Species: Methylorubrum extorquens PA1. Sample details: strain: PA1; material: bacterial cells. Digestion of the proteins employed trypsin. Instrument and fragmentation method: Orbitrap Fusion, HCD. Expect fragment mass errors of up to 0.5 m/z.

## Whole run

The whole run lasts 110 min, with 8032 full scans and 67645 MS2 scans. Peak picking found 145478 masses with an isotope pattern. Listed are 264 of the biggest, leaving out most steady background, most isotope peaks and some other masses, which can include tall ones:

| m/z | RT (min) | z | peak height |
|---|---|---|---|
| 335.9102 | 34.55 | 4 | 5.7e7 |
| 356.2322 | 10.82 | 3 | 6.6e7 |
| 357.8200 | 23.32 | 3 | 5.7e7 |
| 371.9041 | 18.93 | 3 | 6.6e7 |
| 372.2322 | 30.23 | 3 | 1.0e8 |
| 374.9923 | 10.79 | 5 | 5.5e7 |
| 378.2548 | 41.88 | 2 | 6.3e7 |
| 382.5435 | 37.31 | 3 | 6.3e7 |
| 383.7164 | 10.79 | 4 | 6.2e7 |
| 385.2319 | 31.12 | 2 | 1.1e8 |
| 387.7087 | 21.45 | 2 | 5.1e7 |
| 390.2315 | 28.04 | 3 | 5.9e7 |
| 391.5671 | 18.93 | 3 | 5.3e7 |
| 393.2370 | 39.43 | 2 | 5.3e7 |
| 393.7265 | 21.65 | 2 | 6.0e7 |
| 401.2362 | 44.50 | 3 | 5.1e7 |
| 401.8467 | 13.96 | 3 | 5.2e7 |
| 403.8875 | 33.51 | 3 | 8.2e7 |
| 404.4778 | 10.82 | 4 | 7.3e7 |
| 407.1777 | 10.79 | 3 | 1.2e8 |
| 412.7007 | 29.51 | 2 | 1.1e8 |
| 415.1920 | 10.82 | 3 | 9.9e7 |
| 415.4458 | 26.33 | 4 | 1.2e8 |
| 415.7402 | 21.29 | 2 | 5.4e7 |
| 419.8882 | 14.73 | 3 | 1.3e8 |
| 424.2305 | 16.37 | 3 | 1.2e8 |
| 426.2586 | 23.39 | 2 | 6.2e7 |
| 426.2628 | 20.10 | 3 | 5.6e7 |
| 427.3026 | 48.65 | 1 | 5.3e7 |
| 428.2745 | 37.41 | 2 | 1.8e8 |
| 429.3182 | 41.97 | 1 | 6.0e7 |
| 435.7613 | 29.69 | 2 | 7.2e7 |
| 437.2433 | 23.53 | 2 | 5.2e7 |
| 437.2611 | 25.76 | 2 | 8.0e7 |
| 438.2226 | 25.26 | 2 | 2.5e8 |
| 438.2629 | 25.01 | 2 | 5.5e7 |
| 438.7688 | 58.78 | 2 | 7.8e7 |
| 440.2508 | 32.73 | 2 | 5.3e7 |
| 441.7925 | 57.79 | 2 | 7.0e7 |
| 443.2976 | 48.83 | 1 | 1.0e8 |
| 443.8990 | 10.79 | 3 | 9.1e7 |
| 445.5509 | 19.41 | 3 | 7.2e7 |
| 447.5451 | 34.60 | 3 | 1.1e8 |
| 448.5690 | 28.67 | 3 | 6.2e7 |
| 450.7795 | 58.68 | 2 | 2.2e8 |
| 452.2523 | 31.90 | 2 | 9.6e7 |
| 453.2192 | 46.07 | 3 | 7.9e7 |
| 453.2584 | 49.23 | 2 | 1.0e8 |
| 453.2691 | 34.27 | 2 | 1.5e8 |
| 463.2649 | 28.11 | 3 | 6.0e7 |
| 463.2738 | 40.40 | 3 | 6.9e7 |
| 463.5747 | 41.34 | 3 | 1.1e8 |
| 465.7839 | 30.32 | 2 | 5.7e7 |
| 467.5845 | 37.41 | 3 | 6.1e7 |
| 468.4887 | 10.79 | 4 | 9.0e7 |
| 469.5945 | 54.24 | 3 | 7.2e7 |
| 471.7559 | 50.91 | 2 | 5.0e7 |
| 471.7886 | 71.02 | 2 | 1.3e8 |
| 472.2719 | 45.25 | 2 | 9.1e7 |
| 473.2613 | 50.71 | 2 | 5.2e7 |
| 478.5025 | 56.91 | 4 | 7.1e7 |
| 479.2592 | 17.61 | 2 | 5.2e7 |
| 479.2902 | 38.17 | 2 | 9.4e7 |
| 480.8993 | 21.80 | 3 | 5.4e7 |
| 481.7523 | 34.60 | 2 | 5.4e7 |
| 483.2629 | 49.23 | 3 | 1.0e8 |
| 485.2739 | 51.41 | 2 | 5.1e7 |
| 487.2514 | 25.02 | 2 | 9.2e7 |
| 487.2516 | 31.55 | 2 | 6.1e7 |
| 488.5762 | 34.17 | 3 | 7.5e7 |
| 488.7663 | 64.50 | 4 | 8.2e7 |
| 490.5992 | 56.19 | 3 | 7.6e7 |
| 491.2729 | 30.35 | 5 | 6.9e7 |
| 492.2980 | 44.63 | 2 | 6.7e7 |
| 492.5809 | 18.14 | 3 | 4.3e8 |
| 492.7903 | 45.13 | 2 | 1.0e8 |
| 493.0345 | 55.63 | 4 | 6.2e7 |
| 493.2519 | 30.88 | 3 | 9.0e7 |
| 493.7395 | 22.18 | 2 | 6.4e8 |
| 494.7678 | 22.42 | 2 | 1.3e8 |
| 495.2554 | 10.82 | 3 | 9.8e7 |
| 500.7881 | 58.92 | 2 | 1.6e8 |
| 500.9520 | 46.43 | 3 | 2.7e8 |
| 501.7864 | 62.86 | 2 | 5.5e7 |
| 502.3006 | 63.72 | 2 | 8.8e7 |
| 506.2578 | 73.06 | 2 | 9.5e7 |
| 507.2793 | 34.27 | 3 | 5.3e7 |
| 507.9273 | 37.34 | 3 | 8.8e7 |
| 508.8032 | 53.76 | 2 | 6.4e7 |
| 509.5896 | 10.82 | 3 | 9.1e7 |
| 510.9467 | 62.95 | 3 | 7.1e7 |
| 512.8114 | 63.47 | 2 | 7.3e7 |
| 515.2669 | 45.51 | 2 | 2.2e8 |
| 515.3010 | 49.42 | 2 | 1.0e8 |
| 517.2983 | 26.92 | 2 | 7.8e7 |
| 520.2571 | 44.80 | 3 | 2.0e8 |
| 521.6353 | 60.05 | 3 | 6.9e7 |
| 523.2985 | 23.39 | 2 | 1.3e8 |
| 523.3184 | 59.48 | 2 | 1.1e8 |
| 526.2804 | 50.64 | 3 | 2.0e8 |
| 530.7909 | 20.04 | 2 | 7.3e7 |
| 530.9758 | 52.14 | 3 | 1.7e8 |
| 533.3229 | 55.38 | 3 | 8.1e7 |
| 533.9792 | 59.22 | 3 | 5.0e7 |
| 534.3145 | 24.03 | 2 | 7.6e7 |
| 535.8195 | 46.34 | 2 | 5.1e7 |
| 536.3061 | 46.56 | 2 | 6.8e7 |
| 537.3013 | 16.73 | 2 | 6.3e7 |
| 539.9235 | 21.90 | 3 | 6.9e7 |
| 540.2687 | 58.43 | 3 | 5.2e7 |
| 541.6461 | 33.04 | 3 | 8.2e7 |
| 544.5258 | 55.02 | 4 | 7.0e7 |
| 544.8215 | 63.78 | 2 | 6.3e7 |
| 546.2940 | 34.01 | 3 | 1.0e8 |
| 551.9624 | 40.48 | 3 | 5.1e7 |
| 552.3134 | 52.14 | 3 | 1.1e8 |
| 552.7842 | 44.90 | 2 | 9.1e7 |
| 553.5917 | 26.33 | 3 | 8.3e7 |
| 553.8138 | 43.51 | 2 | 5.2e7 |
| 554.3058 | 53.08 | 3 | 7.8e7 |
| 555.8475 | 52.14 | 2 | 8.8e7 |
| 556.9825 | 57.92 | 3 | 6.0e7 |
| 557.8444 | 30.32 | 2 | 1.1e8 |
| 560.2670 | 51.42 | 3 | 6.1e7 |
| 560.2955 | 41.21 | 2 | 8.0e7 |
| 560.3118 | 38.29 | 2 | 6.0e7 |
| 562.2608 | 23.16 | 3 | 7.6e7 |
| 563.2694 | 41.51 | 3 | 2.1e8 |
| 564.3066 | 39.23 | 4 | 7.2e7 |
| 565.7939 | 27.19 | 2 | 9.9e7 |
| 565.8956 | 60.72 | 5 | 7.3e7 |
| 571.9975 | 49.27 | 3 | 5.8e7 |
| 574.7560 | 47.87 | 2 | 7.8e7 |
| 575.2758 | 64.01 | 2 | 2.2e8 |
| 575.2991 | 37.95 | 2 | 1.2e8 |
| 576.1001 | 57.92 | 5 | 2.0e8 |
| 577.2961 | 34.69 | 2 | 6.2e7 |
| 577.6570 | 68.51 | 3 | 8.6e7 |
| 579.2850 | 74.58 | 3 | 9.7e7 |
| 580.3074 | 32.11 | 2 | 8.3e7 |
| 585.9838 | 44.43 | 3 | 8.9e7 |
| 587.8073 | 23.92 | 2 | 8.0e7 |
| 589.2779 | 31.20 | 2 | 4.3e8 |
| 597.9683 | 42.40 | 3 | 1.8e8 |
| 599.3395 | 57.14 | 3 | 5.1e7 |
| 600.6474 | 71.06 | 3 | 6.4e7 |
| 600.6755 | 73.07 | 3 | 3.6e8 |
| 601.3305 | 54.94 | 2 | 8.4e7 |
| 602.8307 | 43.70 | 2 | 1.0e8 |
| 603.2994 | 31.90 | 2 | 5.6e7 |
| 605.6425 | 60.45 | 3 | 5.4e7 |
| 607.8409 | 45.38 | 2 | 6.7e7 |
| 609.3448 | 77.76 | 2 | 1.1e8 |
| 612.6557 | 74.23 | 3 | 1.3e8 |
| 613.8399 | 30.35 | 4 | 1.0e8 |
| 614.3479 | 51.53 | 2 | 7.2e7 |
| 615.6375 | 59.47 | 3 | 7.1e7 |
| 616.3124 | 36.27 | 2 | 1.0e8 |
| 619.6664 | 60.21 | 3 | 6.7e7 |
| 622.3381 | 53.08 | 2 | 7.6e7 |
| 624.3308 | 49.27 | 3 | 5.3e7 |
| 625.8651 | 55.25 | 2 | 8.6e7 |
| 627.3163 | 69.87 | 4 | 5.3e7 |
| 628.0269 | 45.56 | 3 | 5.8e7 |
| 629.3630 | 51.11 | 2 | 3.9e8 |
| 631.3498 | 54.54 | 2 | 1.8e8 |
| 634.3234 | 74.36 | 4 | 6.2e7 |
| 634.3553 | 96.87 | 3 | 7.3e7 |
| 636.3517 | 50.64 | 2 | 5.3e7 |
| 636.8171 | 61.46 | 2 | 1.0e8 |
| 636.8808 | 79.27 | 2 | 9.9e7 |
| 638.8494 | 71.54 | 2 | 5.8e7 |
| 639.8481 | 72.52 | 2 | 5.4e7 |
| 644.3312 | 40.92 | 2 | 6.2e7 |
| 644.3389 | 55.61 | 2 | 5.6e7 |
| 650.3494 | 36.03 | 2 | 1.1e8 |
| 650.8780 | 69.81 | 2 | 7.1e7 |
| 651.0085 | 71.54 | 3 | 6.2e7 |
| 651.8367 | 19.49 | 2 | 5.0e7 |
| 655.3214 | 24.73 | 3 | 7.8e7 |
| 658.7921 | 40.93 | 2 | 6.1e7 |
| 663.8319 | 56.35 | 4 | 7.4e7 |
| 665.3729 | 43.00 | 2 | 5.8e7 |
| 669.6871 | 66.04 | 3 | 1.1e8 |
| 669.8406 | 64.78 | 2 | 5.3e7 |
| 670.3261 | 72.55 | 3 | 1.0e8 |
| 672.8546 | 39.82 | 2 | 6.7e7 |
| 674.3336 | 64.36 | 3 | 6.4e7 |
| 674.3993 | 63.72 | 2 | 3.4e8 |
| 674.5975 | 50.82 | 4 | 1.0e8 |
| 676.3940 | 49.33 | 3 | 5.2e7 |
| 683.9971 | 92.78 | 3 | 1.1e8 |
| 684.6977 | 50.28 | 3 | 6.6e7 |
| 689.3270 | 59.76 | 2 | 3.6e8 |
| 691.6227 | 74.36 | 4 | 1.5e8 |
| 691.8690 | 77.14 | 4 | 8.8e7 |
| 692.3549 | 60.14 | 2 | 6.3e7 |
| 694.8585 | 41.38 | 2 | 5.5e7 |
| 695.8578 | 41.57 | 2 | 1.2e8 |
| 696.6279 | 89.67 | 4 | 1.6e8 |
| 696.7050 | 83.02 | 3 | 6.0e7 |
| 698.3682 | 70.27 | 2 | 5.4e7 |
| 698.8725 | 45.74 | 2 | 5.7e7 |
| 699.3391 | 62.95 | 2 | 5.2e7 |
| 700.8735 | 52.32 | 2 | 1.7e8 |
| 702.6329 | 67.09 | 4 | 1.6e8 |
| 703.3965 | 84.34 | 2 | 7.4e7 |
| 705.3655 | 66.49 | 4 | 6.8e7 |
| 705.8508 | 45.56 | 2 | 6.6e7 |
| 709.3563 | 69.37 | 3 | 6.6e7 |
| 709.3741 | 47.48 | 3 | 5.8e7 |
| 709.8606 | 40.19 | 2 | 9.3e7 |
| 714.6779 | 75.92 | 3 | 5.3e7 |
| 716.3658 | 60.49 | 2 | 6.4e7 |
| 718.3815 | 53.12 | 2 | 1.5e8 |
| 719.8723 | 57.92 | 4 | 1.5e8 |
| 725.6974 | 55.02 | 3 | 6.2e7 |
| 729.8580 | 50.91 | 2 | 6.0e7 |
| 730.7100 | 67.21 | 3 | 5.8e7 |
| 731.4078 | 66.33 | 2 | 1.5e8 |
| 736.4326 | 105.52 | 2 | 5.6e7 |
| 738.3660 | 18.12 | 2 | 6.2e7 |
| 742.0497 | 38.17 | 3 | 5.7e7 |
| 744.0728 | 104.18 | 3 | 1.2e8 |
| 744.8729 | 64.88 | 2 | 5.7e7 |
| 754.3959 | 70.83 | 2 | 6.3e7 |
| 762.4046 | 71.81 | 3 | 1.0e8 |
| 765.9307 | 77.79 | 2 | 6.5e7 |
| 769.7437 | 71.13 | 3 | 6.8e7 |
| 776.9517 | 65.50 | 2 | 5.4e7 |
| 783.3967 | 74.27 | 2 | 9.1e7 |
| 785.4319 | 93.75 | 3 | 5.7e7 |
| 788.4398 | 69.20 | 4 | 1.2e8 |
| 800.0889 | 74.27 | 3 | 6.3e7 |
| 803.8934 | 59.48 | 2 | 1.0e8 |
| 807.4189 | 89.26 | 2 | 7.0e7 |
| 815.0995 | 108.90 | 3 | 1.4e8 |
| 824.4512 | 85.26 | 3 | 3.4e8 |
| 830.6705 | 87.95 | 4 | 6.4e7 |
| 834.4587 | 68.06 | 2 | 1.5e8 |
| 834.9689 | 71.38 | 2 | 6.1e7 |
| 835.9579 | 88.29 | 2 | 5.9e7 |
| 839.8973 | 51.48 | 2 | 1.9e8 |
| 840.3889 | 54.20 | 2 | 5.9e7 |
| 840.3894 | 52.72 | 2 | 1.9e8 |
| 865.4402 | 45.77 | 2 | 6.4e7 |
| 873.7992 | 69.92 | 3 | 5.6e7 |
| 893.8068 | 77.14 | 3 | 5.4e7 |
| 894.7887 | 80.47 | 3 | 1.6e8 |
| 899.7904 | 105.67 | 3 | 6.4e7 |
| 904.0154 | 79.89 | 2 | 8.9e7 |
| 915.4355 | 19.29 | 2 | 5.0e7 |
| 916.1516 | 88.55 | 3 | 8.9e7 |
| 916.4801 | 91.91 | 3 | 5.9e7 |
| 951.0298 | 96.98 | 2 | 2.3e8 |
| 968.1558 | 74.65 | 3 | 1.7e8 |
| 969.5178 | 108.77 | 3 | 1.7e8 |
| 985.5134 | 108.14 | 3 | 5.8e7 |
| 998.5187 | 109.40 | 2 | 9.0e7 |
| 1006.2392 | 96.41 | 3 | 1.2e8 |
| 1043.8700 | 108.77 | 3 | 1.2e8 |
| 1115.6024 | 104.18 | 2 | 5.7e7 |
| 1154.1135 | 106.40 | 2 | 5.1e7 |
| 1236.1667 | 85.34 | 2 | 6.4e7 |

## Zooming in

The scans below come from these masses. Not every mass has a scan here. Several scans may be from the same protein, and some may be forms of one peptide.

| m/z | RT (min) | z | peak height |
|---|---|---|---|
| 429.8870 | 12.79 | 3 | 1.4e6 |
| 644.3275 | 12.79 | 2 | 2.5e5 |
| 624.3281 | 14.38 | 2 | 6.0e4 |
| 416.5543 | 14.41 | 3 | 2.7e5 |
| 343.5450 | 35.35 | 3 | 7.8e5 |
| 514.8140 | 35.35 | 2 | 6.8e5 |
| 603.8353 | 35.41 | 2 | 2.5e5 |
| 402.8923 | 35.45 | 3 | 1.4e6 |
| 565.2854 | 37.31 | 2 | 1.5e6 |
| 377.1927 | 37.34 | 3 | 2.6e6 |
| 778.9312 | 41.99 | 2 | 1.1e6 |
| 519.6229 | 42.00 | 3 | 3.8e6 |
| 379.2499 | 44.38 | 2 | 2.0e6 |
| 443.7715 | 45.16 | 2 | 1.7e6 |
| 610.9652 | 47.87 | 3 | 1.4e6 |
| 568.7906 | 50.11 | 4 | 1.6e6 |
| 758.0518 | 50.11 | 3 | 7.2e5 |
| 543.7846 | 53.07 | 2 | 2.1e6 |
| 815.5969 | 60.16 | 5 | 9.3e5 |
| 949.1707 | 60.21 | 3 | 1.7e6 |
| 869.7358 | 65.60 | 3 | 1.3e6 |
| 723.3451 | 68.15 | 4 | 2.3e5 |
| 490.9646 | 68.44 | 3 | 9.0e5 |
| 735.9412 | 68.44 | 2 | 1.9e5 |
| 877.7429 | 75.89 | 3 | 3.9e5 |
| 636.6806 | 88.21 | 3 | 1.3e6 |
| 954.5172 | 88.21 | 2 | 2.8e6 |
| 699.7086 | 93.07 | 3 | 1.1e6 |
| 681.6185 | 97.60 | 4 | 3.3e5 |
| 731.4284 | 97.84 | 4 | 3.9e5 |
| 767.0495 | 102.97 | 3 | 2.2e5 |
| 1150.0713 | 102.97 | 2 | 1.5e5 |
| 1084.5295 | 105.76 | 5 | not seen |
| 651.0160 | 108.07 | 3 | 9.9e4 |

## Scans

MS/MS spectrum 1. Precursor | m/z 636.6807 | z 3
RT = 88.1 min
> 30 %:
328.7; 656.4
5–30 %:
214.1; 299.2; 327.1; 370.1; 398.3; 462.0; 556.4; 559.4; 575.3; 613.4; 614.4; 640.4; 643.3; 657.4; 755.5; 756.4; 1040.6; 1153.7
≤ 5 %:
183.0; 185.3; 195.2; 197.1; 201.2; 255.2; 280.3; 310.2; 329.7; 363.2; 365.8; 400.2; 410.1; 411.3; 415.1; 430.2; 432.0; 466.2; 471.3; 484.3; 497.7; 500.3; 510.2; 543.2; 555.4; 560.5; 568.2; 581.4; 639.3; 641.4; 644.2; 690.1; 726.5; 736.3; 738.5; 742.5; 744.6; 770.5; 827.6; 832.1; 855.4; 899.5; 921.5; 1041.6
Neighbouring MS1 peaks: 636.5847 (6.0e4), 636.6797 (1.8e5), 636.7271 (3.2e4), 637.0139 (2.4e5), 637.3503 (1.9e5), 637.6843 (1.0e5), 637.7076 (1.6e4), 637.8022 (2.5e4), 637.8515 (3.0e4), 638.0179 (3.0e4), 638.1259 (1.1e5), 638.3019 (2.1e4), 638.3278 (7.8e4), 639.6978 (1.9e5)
Marked peaks: 363.2 (y3 +TSR); 559.4 (y5 +PV); 656.4 (y6 +P); 328.7 (y6++); 214.1 (b3 +AAA); 327.1 (b4 +L); 398.3 (b5 +A); 1040.6 (b11); 755.5 (y7 or b8); 560.5 (y5 isotope); 657.4 (y6 isotope); 1041.6 (b11 isotope)
Suggested sequence: AAALAPMEGLDLVPPVTSR, 0.99
From: Carbamoyl phosphate synthase small chain (carA, B7KY50, Methylorubrum extorquens)

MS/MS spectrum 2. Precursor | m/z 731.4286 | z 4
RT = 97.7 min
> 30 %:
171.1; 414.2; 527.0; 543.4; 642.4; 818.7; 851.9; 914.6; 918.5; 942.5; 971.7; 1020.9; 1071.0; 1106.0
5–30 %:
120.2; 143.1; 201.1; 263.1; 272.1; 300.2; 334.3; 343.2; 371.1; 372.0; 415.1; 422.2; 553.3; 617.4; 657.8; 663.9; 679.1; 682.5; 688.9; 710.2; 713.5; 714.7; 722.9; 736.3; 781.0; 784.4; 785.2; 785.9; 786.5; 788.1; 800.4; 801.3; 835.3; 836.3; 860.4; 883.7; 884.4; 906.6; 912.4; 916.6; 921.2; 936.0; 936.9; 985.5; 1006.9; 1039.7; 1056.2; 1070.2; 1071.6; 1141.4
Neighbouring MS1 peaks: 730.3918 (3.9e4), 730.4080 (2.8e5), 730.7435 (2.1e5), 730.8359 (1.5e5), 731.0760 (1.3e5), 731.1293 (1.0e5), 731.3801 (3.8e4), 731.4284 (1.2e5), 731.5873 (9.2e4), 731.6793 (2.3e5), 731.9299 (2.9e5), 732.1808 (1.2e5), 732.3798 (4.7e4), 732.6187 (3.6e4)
Marked peaks: 343.2 (y3 +APR); 414.2 (y4 +A); 543.4 (y5 +E); 642.4 (y6 +V); 713.5 (y7 +A); 1039.7 (y11); 688.9 (y14++ +HSL); 781.0 (y16++ +IA); 818.7 (y25+++); 851.9 (y26+++ +V); 918.5 (y28+++ +EA); 171.1 (b2 +VA); 300.2 (b3 +E); 371.1 (b4 +A); 942.5 (b19++); 1020.9 (b21++ +GV); 1106.0 (b23++ +VA); 1141.4 (b24++ +A); 143.1 (a2); 784.4 (y8 or b9); 1070.2 (y21++ or b22++); 415.1 (y4 isotope); 714.7 (y7 isotope)
Suggested sequence: VAEAVAAATRPVILIAHSLGVVAAVEAAPR, 0.99
From: Serine hydrolase family protein (KEC54_10140, A0A2N9AU16, Methylorubrum extorquens)

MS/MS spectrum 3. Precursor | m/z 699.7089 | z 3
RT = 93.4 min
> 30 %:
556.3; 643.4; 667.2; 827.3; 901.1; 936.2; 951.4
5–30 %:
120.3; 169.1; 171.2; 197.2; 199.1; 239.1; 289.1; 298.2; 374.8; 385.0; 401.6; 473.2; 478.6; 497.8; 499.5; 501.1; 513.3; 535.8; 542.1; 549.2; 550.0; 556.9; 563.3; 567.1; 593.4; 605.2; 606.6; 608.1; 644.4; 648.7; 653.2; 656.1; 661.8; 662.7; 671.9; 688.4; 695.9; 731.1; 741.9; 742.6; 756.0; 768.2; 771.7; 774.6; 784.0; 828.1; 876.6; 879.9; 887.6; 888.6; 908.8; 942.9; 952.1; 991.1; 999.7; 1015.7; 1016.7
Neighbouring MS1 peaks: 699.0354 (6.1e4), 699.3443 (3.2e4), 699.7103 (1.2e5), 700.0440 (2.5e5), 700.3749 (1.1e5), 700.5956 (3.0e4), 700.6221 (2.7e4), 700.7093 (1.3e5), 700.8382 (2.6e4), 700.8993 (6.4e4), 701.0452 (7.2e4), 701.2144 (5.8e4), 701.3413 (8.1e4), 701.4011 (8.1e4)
Marked peaks: 289.1 (y3 +GGR); 643.4 (y7); 774.6 (y8 +M); 887.6 (y9 +L); 1015.7 (y10 +Q); 741.9 (y14++); 827.3 (y16++ +GI); 951.4 (y18++ +TF); 999.7 (y19++ +P); 197.2 (b2 +VP); 298.2 (b3 +T); 888.6 (b8); 542.1 (b10++ +GH); 662.7 (b12++ +QL); 120.3 (immonium F); 644.4 (y7 isotope)
Suggested sequence: VPTFGIC(cam)LGHQLMGLALGGR, 0.99
From: Carbamoyl phosphate synthase small chain (carA, B7KY50, Methylorubrum extorquens)

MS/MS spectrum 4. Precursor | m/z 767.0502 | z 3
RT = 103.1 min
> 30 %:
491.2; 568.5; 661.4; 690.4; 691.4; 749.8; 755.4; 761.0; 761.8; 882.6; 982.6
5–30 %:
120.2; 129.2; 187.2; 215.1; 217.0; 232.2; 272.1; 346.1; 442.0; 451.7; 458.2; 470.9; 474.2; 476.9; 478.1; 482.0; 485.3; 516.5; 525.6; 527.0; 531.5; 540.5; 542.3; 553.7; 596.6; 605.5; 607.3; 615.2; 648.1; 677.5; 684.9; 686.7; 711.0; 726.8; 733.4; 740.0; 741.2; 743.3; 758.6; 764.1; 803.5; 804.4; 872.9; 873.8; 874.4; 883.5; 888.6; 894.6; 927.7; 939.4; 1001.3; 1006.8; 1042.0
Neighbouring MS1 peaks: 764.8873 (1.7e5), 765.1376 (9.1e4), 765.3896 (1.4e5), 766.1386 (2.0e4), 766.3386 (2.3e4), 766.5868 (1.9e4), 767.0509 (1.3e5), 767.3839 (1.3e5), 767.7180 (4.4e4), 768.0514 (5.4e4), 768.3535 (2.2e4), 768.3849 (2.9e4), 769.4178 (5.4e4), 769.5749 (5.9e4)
Marked peaks: 232.2 (y2 +GR); 690.4 (y6); 803.5 (y7 +L); 874.4 (y8 +A); 458.2 (b4); 882.6 (b8); 215.1 (y2-NH3); 740.0 (b14-H2O++); 761.0 (precursor-H2O+++); 691.4 (y6 isotope); 883.5 (b8 isotope)
Suggested sequence: VTQEPVDLVVMDVALPDMDGR, 0.90
From: DNA-binding response regulator (BK022_18935, A0A1S1P1B5, Methylorubrum extorquens)

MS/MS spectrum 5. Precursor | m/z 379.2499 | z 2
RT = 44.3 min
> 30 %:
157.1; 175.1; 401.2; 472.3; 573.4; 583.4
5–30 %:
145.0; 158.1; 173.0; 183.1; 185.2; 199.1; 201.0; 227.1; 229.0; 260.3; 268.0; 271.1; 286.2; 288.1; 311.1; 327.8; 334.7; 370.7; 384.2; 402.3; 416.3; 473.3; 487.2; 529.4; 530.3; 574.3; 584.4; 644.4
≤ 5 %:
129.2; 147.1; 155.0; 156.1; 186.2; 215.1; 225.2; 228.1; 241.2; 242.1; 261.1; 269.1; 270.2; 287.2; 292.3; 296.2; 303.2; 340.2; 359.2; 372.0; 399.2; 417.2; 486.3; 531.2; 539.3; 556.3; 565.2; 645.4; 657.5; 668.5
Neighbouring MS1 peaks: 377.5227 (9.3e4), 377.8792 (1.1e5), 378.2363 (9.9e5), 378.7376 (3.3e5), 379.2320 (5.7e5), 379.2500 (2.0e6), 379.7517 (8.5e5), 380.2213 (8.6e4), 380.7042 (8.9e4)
Marked peaks: 175.1 (y1 +R); 288.1 (y2 +I); 401.2 (y3 +L); 472.3 (y4 +A); 573.4 (y5 +T); 185.2 (b2 +AL); 286.2 (b3 +T); 583.4 (b6 +ALI); 270.2 (y2-H2O); 271.1 (y2-NH3); 668.5 (y6-H2O); 157.1 (a2 or y1-H2O); 402.3 (y3 isotope); 473.3 (y4 isotope); 574.3 (y5 isotope); 584.4 (b6 isotope)
Suggested sequence: ALTALIR, 0.99
From: Carbamoyl phosphate synthase small chain (carA, B7KY50, Methylorubrum extorquens)

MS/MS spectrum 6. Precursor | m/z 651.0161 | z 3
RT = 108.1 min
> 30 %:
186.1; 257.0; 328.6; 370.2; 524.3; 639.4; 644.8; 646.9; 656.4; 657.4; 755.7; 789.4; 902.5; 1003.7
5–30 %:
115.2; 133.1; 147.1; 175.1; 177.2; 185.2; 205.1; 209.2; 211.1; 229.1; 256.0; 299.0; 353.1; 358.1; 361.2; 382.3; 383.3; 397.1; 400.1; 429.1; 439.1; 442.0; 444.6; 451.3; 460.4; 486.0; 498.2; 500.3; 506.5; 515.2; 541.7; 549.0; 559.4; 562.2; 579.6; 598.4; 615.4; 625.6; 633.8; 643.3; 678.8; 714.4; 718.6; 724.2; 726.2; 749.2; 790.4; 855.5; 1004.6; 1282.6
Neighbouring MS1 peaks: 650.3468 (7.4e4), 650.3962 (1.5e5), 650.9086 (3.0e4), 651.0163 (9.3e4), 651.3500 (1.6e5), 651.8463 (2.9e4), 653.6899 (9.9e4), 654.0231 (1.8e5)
Against scan 1, this peptide measures about 43.01 Da heavier. Shared peaks include scan 1's y5, y6 and y6++. Shifted by that mass: scan 1's b3 to 257.0, b4 to 370.2.
Marked peaks: 175.1 (y1 +R); 559.4 (y5); 656.4 (y6 +P); 328.6 (y6++); 549.0 (y10++); 1282.6 (y12 +EG); 115.2 (b1 +(carb)-A); 186.1 (b2 +A); 257.0 (b3 +A); 370.2 (b4 +L); 855.5 (b9); 639.4 (b13-H2O++); 229.1 (a3); 755.7 (y14++ or y7); 657.4 (y6 isotope)
Suggested sequence: (carb)-AAALAPMEGLDLVPPVTSR, 0.85 / another sequence or form, 0.15
From: Carbamoyl phosphate synthase small chain (carA, B7KY50, Methylorubrum extorquens)

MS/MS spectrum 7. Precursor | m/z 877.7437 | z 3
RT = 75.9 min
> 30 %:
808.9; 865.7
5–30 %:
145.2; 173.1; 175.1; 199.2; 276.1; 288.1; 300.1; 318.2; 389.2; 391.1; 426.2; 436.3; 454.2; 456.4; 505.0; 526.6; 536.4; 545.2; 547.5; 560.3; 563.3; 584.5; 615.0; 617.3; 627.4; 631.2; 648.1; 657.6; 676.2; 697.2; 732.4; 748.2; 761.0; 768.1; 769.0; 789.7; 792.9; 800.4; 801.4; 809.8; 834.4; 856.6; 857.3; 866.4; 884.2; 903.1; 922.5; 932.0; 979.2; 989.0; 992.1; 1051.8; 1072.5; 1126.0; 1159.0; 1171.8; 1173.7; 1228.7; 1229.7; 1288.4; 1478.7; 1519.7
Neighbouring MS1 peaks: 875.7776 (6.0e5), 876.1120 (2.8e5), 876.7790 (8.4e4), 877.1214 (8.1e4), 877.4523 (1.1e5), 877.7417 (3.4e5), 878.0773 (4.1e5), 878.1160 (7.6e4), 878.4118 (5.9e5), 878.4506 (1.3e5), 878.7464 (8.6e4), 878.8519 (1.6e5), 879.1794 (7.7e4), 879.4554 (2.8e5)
Marked peaks: 175.1 (y1 +R); 560.3 (y4 +WQA); 697.2 (y5 +H); 1171.8 (y9); 1228.7 (y10 +G); 1519.7 (y13 +GYA); 808.9 (y14++ +P); 865.7 (y15++ +L); 173.1 (b2 +TA); 288.1 (b3 +D); 563.3 (b5 +C(cam)D); 676.2 (b6 +I); 856.6 (y15-H2O++); 545.2 (b5-H2O); 145.2 (a2); 615.0 (y10++ or y16+++); 1229.7 (y10 isotope)
Suggested sequence: TADC(cam)DILILPGYAGSEEEHWQAR, 0.99
From: Serine hydrolase family protein (KEC54_10140, A0A2N9AU16, Methylorubrum extorquens)

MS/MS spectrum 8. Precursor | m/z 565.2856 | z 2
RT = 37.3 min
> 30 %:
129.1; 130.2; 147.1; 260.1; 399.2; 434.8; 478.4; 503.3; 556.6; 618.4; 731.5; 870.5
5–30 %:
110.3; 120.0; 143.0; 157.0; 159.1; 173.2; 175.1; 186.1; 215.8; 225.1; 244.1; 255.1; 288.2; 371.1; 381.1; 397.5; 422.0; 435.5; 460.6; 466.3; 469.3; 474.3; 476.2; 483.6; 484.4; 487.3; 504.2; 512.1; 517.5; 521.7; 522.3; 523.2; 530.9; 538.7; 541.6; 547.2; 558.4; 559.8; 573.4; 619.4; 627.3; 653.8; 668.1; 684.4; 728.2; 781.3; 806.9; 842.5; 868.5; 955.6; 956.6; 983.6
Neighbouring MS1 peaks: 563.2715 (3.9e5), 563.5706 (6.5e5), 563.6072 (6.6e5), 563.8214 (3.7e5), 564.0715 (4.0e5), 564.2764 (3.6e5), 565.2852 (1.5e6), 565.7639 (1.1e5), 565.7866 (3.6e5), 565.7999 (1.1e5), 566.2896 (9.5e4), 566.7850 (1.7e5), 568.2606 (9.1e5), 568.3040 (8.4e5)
Marked peaks: 260.1 (y2 +LK); 503.3 (y4 +GW); 618.4 (y5 +D); 731.5 (y6 +L); 868.5 (y7 +H); 434.8 (y7++); 955.6 (y8 +S); 478.4 (y8++); 175.1 (b2 +SS); 399.2 (b4 +SH); 627.3 (b6 +LD); 684.4 (b7 +G); 870.5 (b8 +W); 983.6 (b9 +L); 129.1 (y1-H2O); 157.0 (b2-H2O); 244.1 (b3-H2O); 381.1 (b4-H2O); 147.1 (y1 or a2); 556.6 (precursor-H2O++); 110.3 (immonium H); 159.1 (immonium W); 504.2 (y4 isotope); 619.4 (y5 isotope); 956.6 (y8 isotope)
Suggested sequence: SSSHLDGWLK, 0.99
From: Carbamoyl phosphate synthase small chain (carA, B7KY50, Methylorubrum extorquens)

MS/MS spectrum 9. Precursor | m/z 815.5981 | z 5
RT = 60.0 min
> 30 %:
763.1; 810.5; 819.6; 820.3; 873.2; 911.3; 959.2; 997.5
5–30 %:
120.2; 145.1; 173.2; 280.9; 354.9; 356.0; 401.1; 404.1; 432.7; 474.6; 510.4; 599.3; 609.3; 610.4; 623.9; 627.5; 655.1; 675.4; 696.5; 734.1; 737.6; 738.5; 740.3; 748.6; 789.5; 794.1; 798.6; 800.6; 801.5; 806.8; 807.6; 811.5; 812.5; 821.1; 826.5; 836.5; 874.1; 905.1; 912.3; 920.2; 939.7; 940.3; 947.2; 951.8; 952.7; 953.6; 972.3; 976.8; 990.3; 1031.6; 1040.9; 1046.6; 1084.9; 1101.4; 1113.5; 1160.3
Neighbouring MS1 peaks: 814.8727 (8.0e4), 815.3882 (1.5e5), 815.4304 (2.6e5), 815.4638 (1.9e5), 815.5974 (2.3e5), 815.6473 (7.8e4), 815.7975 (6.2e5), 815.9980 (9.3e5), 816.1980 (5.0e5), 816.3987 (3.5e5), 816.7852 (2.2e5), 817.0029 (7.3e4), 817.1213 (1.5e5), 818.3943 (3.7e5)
Marked peaks: 810.5 (y8); 734.1 (y20+++); 763.1 (y21+++ +S); 819.6 (y23+++ +GL); 873.2 (y24+++ +C(cam)); 959.2 (y27+++ +GSN); 173.2 (b2 +TA); 401.1 (b4 +VE); 738.5 (b7 +THV); 820.3 (b23+++); 145.1 (a2); 997.5 (y28+++ or b28+++); 120.2 (immonium F); 811.5 (y8 isotope)
Suggested sequence: TAVETHVSLFDGSNC(cam)GLSLTDRPAFSVQHHPEASPGPR, 0.85 / another sequence or form, 0.15
From: Carbamoyl phosphate synthase small chain (carA, B7KY50, Methylorubrum extorquens)

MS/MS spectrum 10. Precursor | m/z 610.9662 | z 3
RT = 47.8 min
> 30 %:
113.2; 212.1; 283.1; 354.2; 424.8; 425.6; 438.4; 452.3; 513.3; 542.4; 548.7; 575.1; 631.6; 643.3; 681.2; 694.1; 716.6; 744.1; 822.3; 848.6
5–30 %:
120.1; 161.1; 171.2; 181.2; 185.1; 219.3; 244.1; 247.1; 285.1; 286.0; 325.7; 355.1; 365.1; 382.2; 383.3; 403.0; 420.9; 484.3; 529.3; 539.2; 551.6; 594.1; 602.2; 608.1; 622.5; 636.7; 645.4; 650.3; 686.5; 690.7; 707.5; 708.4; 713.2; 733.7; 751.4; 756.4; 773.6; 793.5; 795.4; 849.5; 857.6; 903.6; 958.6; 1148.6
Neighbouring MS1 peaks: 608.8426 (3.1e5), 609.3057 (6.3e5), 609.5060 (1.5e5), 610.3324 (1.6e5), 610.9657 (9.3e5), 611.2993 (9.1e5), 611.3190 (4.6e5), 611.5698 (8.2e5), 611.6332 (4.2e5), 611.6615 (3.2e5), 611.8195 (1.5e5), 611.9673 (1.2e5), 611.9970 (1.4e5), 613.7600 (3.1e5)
Marked peaks: 219.3 (y3++ +FDR); 283.1 (y4++ +K); 751.4 (y6 +EG); 848.6 (y7 +P); 424.8 (y7++); 539.2 (y9++ +ND); 1148.6 (y10 +A); 575.1 (y10++); 631.6 (y11++ +I); 681.2 (y12++ +V); 716.6 (y13++ +A); 773.6 (y14++ +N); 822.3 (y15++ +P); 171.2 (b2-H2O); 382.2 (b4-H2O); 161.1 (a2); 622.5 (y5 or y11-H2O++); 120.1 (immonium F)
Suggested sequence: GMPNAVIANDPEGKFDR, 0.99
From: Carbamoyl phosphate synthase small chain (carA, B7KY50, Methylorubrum extorquens)

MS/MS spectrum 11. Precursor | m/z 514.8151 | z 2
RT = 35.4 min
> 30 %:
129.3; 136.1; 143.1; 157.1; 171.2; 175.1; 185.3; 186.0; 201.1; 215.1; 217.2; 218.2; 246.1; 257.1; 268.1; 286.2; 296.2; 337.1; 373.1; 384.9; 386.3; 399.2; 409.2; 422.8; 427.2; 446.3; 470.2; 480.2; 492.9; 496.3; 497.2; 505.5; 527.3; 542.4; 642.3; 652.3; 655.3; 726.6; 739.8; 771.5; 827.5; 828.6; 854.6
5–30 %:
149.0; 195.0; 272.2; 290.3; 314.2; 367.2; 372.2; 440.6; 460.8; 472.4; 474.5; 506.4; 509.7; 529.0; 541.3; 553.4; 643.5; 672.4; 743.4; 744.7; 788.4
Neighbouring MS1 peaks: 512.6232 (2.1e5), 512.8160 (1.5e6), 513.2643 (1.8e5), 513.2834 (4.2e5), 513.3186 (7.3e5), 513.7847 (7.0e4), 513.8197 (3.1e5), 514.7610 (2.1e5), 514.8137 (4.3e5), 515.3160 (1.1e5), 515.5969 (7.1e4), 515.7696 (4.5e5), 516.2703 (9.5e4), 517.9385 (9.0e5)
Against scan 5, the neutral mass is about 271.13 Da heavier. Recurring here: scan 5's b2, b3 and y1. Moved by the same mass: that scan's b6 to 854.6 (b8 here), y3 to 672.4 (y5 here), y4 to 743.4 (y6 here).
Marked peaks: 175.1 (y1 +R); 290.3 (y2 +D); 446.3 (y3 +R); 672.4 (y5 +LI); 743.4 (y6 +A); 372.2 (y6++); 422.8 (y7++ +T); 185.3 (b2 +AL); 286.2 (b3 +T); 470.2 (b5 +AL); 854.6 (b8 +IRD); 272.2 (y2-H2O); 541.3 (y4-H2O); 157.1 (a2 or y1-H2O)
Suggested sequence: ALTALIRDR, 0.99
From: Carbamoyl phosphate synthase small chain (carA, B7KY50, Methylorubrum extorquens)

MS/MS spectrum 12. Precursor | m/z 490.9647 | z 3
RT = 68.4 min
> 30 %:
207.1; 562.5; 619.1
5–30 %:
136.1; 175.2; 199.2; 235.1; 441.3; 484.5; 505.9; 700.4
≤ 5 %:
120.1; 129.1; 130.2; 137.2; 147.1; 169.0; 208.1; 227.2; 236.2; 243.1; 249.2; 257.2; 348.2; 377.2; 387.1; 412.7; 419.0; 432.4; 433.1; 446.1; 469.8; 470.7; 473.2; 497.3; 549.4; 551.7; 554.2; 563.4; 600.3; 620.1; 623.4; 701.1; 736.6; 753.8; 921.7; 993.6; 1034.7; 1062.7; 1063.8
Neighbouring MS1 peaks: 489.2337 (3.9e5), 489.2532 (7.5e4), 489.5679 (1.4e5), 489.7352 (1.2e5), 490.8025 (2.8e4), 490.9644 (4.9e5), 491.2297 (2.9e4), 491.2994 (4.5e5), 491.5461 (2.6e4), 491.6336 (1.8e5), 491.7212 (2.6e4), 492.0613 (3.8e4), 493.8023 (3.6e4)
Marked peaks: 175.2 (y1 +R); 484.5 (y4 +PLV); 753.8 (y6 +LR); 441.3 (y7++ +Q); 505.9 (y8++ +E); 562.5 (y9++ +L); 619.1 (y10++ +L); 235.1 (b2 +AY); 348.2 (b3 +L); 623.4 (y5-NH3); 736.6 (y6-NH3); 207.1 (a2); 136.1 (immonium Y)
Suggested sequence: AYLLEQLRPLVR, 0.99
From: AMP nucleosidase (amn, A0A2N9AXZ8, Methylorubrum extorquens)

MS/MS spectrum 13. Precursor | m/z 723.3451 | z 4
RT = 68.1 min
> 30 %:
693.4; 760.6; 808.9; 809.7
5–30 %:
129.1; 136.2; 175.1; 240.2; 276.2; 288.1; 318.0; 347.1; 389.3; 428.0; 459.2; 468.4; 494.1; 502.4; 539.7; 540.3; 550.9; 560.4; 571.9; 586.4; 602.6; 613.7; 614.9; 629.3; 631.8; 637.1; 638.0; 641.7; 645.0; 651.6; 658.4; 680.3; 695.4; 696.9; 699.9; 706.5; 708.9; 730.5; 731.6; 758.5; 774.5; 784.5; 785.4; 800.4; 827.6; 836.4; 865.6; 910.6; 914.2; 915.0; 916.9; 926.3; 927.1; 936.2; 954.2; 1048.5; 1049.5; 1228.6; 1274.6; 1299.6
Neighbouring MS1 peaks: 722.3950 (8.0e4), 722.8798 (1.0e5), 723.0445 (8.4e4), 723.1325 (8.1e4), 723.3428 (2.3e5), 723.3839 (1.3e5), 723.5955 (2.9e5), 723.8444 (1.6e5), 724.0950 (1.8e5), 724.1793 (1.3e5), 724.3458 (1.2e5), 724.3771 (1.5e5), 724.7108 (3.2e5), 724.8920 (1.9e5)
Against scan 7, the neutral mass is about 259.14 Da heavier. Shared peaks include that scan's y1, y4, y10, y14++ and y15++.
Marked peaks: 175.1 (y1 +R); 560.4 (y4 +WQA); 586.4 (y9++); 1228.6 (y10 +G); 1299.6 (y11 +A); 760.6 (y13++ +GY); 808.9 (y14++ +P); 865.6 (y15++ +L); 468.4 (b8++); 1048.5 (b9 +L); 1274.6 (b11 +IL); 638.0 (b11++); 680.3 (y5-NH3); 136.2 (immonium Y)
Suggested sequence: MKTADC(cam)DILILPGYAGSEEEHWQAR, 0.99
From: Serine hydrolase family protein (KEC54_10140, A0A2N9AU16, Methylorubrum extorquens)

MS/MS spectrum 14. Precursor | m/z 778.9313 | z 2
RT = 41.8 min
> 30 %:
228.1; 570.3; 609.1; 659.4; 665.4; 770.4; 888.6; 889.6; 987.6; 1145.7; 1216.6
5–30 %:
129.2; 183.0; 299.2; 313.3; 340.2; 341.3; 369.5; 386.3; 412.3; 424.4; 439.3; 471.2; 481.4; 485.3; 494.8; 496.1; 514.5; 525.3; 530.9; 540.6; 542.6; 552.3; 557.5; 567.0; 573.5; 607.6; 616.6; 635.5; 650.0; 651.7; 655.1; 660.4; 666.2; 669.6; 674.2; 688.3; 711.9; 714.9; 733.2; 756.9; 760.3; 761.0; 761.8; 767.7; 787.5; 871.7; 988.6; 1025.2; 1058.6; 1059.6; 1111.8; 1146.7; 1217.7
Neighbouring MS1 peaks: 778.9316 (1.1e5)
Marked peaks: 659.4 (y5); 787.5 (y6 +K); 888.6 (y7 +T); 987.6 (y8 +V); 1058.6 (y9 +A); 1145.7 (y10 +S); 573.5 (y10++); 1216.6 (y11 +A); 609.1 (y11++); 665.4 (y12++ +I); 129.2 (b2 +GA); 228.1 (b3 +V); 341.3 (b4 +I); 412.3 (b5 +A); 570.3 (b7 +SA); 481.4 (b6-H2O); 313.3 (a4); 660.4 (y5 isotope); 889.6 (y7 isotope); 988.6 (y8 isotope); 1146.7 (y10 isotope); 1217.7 (y11 isotope)
Suggested sequence: GAVIASAVTKPSNWR, 0.99
From: Carbamoyl phosphate synthase small chain (carA, B7KY50, Methylorubrum extorquens)

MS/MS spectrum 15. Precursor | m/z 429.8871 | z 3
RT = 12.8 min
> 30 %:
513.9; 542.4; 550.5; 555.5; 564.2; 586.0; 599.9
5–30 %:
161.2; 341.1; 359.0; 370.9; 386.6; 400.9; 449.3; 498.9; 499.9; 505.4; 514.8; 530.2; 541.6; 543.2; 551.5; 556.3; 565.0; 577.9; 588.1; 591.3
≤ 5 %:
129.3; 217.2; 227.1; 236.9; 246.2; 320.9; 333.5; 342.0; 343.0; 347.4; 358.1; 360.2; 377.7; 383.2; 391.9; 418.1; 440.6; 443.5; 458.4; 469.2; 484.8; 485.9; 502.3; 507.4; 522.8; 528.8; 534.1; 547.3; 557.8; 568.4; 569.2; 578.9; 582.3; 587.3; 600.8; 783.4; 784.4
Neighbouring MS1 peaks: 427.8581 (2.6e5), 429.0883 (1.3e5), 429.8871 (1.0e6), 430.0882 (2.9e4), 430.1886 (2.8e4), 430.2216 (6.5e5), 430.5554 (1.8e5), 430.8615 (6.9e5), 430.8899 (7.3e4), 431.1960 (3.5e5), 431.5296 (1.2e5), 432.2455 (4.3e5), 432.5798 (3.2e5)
Marked peaks: 161.2 (y2 +AA); 530.2 (b4); 400.9 (b6++ +NR); 513.9 (b8++ +PE); 564.2 (b9++ +T); 599.9 (b10++ +A); 227.1 (b2-H2O); 383.2 (b3-H2O); 555.5 (b9-H2O++)
Suggested sequence: LMRENRPETAA, 0.99
From: Carbamoyl phosphate synthase small chain (carA, B7KY50, Methylorubrum extorquens)

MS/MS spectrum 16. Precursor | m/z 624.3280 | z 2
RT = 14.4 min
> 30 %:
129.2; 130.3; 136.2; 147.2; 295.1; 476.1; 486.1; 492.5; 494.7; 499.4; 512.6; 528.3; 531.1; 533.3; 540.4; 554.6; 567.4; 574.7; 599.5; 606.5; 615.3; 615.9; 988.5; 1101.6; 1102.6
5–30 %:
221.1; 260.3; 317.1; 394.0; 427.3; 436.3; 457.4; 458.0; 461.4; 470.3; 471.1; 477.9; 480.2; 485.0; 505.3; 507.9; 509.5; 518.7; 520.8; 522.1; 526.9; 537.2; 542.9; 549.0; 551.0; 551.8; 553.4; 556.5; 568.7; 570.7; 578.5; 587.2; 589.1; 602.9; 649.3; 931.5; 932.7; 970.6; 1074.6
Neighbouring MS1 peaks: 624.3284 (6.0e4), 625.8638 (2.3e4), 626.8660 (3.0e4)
Marked peaks: 147.2 (y1 +K); 260.3 (y2 +L); 599.5 (y6); 970.6 (y10); 486.1 (y10++); 567.4 (y11++ +Y); 578.5 (b6); 649.3 (b7 +A); 931.5 (b10 +PGQ); 988.5 (b11 +G); 1101.6 (b12 +L); 129.2 (y1-H2O); 427.3 (y4-H2O); 317.1 (b4-H2O or y3); 457.4 (y9++ or b10-H2O++); 615.3 (precursor-H2O++); 136.2 (immonium Y); 1102.6 (b12 isotope)
Suggested sequence: GGYGSRAPGQGLK, 0.99
From: Carbamoyl phosphate synthase small chain (carA, B7KY50, Methylorubrum extorquens)

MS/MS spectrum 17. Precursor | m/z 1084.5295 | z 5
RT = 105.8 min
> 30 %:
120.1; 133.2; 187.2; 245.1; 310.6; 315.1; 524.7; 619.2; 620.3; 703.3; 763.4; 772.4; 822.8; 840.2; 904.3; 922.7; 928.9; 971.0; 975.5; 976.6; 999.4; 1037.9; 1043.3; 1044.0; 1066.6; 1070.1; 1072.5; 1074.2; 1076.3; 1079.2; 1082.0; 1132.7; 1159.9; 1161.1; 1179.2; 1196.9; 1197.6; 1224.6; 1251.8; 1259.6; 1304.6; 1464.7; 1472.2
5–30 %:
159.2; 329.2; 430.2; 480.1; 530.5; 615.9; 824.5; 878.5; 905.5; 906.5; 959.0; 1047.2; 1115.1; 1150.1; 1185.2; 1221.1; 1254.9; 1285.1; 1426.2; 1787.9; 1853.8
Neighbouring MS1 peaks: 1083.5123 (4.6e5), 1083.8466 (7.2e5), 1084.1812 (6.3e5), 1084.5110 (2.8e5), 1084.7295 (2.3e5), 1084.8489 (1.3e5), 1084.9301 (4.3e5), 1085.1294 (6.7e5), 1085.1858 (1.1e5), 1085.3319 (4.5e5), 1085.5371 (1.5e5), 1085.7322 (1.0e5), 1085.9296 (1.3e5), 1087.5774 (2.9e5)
Marked peaks: -
Suggested sequence: no peptide assigned

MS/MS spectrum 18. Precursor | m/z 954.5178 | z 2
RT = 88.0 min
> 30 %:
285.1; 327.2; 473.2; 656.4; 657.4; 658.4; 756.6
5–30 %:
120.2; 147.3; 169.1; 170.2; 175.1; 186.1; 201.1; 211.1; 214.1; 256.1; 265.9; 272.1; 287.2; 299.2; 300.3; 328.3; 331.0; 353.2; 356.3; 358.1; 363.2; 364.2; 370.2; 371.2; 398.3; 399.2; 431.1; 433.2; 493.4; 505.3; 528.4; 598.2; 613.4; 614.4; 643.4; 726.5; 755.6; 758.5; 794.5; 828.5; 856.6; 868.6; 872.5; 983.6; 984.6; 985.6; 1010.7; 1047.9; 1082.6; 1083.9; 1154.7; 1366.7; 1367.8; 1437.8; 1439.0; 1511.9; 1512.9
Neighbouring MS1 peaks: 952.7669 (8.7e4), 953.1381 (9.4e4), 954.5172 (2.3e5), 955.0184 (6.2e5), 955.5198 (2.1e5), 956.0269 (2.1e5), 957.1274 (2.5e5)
The same neutral mass as scan 1, at another charge and at about the same time. The peaks in common include that scan's b3, b4, b5, y3 and y6.
Marked peaks: 175.1 (y1 +R); 363.2 (y3 +TS); 656.4 (y6 +PPV); 868.6 (y8 +LV); 983.6 (y9 +D); 214.1 (b3 +AAA); 327.2 (b4 +L); 398.3 (b5 +A); 794.5 (b9-H2O); 186.1 (a3); 299.2 (a4)
Suggested sequence: AAALAPMEGLDLVPPVTSR, 0.99
From: Carbamoyl phosphate synthase small chain (carA, B7KY50, Methylorubrum extorquens)

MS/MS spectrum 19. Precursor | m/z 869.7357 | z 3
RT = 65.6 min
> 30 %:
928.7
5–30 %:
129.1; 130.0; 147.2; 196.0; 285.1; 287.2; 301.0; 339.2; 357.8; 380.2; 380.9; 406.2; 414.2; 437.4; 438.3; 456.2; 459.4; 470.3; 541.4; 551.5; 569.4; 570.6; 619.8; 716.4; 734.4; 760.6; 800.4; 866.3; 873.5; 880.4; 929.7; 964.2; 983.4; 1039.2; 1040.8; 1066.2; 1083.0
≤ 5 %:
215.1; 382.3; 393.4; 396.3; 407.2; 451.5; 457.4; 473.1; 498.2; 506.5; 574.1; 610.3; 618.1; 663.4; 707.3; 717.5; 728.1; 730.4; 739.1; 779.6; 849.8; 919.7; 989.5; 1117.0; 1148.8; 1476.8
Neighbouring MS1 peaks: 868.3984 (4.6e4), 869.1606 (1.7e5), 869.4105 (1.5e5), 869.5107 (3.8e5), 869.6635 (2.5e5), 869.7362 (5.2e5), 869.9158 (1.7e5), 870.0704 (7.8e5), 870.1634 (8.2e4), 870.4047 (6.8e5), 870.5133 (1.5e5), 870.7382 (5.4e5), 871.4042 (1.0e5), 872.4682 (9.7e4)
Marked peaks: 459.4 (y4); 663.4 (y6 +GF); 760.6 (y7 +P); 380.9 (y7++); 873.5 (y8 +I); 437.4 (y8++); 1148.8 (y10 +C(cam)D); 610.3 (y11++ +A); 1476.8 (y13 +PC(cam)); 928.7 (y17++); 1066.2 (y20++ +GFA); 285.1 (y2-H2O); 287.2 (b3-H2O); 734.4 (b8-H2O); 964.2 (y18++ or b19-H2O++)
Suggested sequence: GSC(cam)ATGFAPPNAPC(cam)AC(cam)DIPGFGVKR, 0.99
From: Uncharacterized protein (KEC54_11405, A0AAX3WN23, Methylorubrum extorquens)

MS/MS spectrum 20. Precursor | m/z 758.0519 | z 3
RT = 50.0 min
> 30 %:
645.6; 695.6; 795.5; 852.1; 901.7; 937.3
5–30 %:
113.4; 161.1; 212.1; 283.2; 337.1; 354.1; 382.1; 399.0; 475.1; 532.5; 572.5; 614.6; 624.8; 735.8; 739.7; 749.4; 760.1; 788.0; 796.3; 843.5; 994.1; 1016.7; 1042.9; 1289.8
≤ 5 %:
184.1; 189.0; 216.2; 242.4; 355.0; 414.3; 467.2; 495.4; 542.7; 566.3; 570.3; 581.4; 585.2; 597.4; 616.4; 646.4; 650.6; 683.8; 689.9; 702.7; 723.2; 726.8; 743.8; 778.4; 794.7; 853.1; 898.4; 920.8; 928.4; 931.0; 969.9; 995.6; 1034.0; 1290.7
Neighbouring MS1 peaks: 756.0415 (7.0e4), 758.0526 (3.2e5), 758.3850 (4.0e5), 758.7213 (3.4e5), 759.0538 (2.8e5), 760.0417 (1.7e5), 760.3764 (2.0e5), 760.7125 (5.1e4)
Against scan 10, the neutral mass is about 441.26 Da heavier. Shifted by that mass, divided by the ion's charge: scan 10's y7 to 1289.8 (y11 here), y7++ to 645.6 (y11++ here), y9++ to 760.1 (y13++ here), y10++ to 795.5 (y14++ here), y11++ to 852.1 (y15++ here).
Marked peaks: 616.4 (y5); 1289.8 (y11); 645.6 (y11++); 760.1 (y13++ +ND); 795.5 (y14++ +A); 852.1 (y15++ +I); 901.7 (y16++ +V); 937.3 (y17++ +A); 994.1 (y18++ +N); 1042.9 (y19++ +P); 695.6 (y19+++); 189.0 (b2 +GM); 570.3 (b6); 382.1 (b4-H2O); 161.1 (a2); 1290.7 (y11 isotope)
Suggested sequence: GMPNAVIANDPEGKFDREALK, 0.99
From: Carbamoyl phosphate synthase small chain (carA, B7KY50, Methylorubrum extorquens)

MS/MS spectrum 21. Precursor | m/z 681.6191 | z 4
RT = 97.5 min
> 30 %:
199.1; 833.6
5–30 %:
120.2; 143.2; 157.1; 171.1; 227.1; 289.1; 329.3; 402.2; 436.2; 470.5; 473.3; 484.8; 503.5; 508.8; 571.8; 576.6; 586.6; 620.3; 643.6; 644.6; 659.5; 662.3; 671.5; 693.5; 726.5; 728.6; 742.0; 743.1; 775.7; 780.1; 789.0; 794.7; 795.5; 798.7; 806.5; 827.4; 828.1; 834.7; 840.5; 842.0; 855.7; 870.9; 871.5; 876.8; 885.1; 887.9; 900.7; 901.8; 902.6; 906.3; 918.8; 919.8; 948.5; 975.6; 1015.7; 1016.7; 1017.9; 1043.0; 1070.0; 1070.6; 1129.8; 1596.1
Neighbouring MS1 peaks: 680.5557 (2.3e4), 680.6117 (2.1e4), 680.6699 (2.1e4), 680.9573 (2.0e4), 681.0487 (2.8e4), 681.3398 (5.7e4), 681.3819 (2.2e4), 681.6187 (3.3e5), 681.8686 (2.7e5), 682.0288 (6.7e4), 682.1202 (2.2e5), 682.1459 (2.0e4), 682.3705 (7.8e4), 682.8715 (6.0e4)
Compared with scan 3, this peptide measures about 626.34 Da heavier. The peaks in common include scan 3's y3, y7, y10 and y14++. Moved by the same mass, divided by the ion's charge: that scan's b12++ to 975.6 (b17++ here).
Marked peaks: 289.1 (y3 +GGR); 402.2 (y4 +L); 473.3 (y5 +A); 586.6 (y6 +L); 643.6 (y7 +G); 1015.7 (y10 +QLM); 662.3 (y13++ +LGH); 742.0 (y14++ +C(cam)); 1596.1 (y15 +I); 798.7 (y15++); 900.7 (y17++ +FG); 870.9 (y24+++); 227.1 (b2 +LL); 726.5 (b6); 975.6 (b17++); 1070.0 (b19++ +MG); 157.1 (y1-H2O); 806.5 (b7-NH3); 199.1 (a2); 827.4 (y16++ or y23-H2O+++); 120.2 (immonium F); 644.6 (y7 isotope)
Suggested sequence: LLDERVPTFGIC(cam)LGHQLMGLALGGR, 0.99
From: Carbamoyl phosphate synthase small chain (carA, B7KY50, Methylorubrum extorquens)

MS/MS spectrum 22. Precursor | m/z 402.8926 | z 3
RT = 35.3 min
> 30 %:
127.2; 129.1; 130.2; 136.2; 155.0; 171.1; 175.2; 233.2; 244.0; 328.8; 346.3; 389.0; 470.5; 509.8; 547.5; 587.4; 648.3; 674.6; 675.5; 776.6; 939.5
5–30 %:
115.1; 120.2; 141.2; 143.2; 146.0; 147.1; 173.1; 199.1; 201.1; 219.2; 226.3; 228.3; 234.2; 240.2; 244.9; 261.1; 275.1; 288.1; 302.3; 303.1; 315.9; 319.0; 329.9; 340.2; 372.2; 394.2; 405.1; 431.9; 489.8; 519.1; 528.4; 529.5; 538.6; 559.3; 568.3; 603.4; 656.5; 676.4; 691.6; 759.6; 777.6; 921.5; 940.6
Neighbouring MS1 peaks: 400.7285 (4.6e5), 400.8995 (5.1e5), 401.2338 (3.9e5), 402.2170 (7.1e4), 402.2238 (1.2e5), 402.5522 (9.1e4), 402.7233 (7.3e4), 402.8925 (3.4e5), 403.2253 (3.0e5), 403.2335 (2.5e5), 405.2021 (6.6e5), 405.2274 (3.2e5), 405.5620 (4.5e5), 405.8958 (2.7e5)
Marked peaks: 147.1 (y1 +K); 275.1 (y3 +GA); 372.2 (y4 +P); 528.4 (y5 +R); 776.6 (y7 +TF); 389.0 (y7++); 939.5 (y8 +Y); 470.5 (y8++); 519.1 (y9++ +P); 346.3 (y9+++); 547.5 (y10++ +G); 171.1 (b2 +IG); 340.2 (b6++); 143.2 (a2); 240.2 (a3); 120.2 (immonium F); 136.2 (immonium Y); 777.6 (y7 isotope); 940.6 (y8 isotope)
Suggested sequence: IGPYTFRPGAK, 0.99
From: DNA-binding response regulator (BK022_18935, A0A1S1P1B5, Methylorubrum extorquens)

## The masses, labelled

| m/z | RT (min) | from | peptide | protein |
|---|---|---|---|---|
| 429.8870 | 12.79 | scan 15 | LMRENRPETAA | carA |
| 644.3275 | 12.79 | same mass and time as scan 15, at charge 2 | LMRENRPETAA | carA |
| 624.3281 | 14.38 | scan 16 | GGYGSRAPGQGLK | carA |
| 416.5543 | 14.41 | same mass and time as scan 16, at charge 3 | GGYGSRAPGQGLK | carA |
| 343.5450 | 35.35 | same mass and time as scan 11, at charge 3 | ALTALIRDR | carA |
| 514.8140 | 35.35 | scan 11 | ALTALIRDR | carA |
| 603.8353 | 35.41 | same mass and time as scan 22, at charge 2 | IGPYTFRPGAK | DNA-binding response regulator (A0A1S1P1B5) |
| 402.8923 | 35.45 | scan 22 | IGPYTFRPGAK | DNA-binding response regulator (A0A1S1P1B5) |
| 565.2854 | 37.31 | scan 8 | SSSHLDGWLK | carA |
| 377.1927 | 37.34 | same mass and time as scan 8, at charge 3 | SSSHLDGWLK | carA |
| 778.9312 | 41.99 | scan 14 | GAVIASAVTKPSNWR | carA |
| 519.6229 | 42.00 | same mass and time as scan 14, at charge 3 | GAVIASAVTKPSNWR | carA |
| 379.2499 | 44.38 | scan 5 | ALTALIR | carA |
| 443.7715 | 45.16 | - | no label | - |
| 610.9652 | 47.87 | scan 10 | GMPNAVIANDPEGKFDR | carA |
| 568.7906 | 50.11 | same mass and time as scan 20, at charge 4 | GMPNAVIANDPEGKFDREALK | carA |
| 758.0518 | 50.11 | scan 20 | GMPNAVIANDPEGKFDREALK | carA |
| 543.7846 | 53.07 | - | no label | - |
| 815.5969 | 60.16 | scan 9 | TAVETHVSLFDGSNC(cam)GLSLTDRPAFSVQHHPEASPGPR | carA |
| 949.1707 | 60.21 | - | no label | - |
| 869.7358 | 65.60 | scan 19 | GSC(cam)ATGFAPPNAPC(cam)AC(cam)DIPGFGVKR | Uncharacterized protein (A0AAX3WN23) |
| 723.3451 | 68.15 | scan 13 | MKTADC(cam)DILILPGYAGSEEEHWQAR | Serine hydrolase family protein (A0A2N9AU16) |
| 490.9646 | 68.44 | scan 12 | AYLLEQLRPLVR | amn |
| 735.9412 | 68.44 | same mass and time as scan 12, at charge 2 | AYLLEQLRPLVR | amn |
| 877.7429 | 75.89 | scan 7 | TADC(cam)DILILPGYAGSEEEHWQAR | Serine hydrolase family protein (A0A2N9AU16) |
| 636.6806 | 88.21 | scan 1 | AAALAPMEGLDLVPPVTSR | carA |
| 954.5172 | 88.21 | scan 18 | AAALAPMEGLDLVPPVTSR | carA |
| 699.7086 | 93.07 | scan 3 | VPTFGIC(cam)LGHQLMGLALGGR | carA |
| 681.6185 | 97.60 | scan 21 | LLDERVPTFGIC(cam)LGHQLMGLALGGR | carA |
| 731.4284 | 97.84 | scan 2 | VAEAVAAATRPVILIAHSLGVVAAVEAAPR | Serine hydrolase family protein (A0A2N9AU16) |
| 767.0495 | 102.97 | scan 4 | VTQEPVDLVVMDVALPDMDGR | DNA-binding response regulator (A0A1S1P1B5) |
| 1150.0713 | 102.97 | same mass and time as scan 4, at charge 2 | VTQEPVDLVVMDVALPDMDGR | DNA-binding response regulator (A0A1S1P1B5) |
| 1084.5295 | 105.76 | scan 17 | no label | - |
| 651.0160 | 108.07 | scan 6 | (carb)-AAALAPMEGLDLVPPVTSR | carA |

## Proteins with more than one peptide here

- Scans 1, 3, 5, 6, 8, 9, 10, 11, 14, 15, 16, 18, 20 and 21: 12 peptides of Carbamoyl phosphate synthase small chain (carA, B7KY50, Methylorubrum extorquens). These scans cover residues 111-135, 149-178, 181-199, 213-225, 291-315, 357-394 and 406-416 of its 416 residues.
- Scans 2, 7 and 13: 3 peptides of Serine hydrolase family protein (KEC54_10140, A0A2N9AU16, Methylorubrum extorquens). These scans cover residues 1-25 and 53-82 of its 183 residues.
- Scans 4 and 22: 2 peptides of DNA-binding response regulator (BK022_18935, A0A1S1P1B5, Methylorubrum extorquens). These scans cover residues 45-65 and 134-144 of its 228 residues.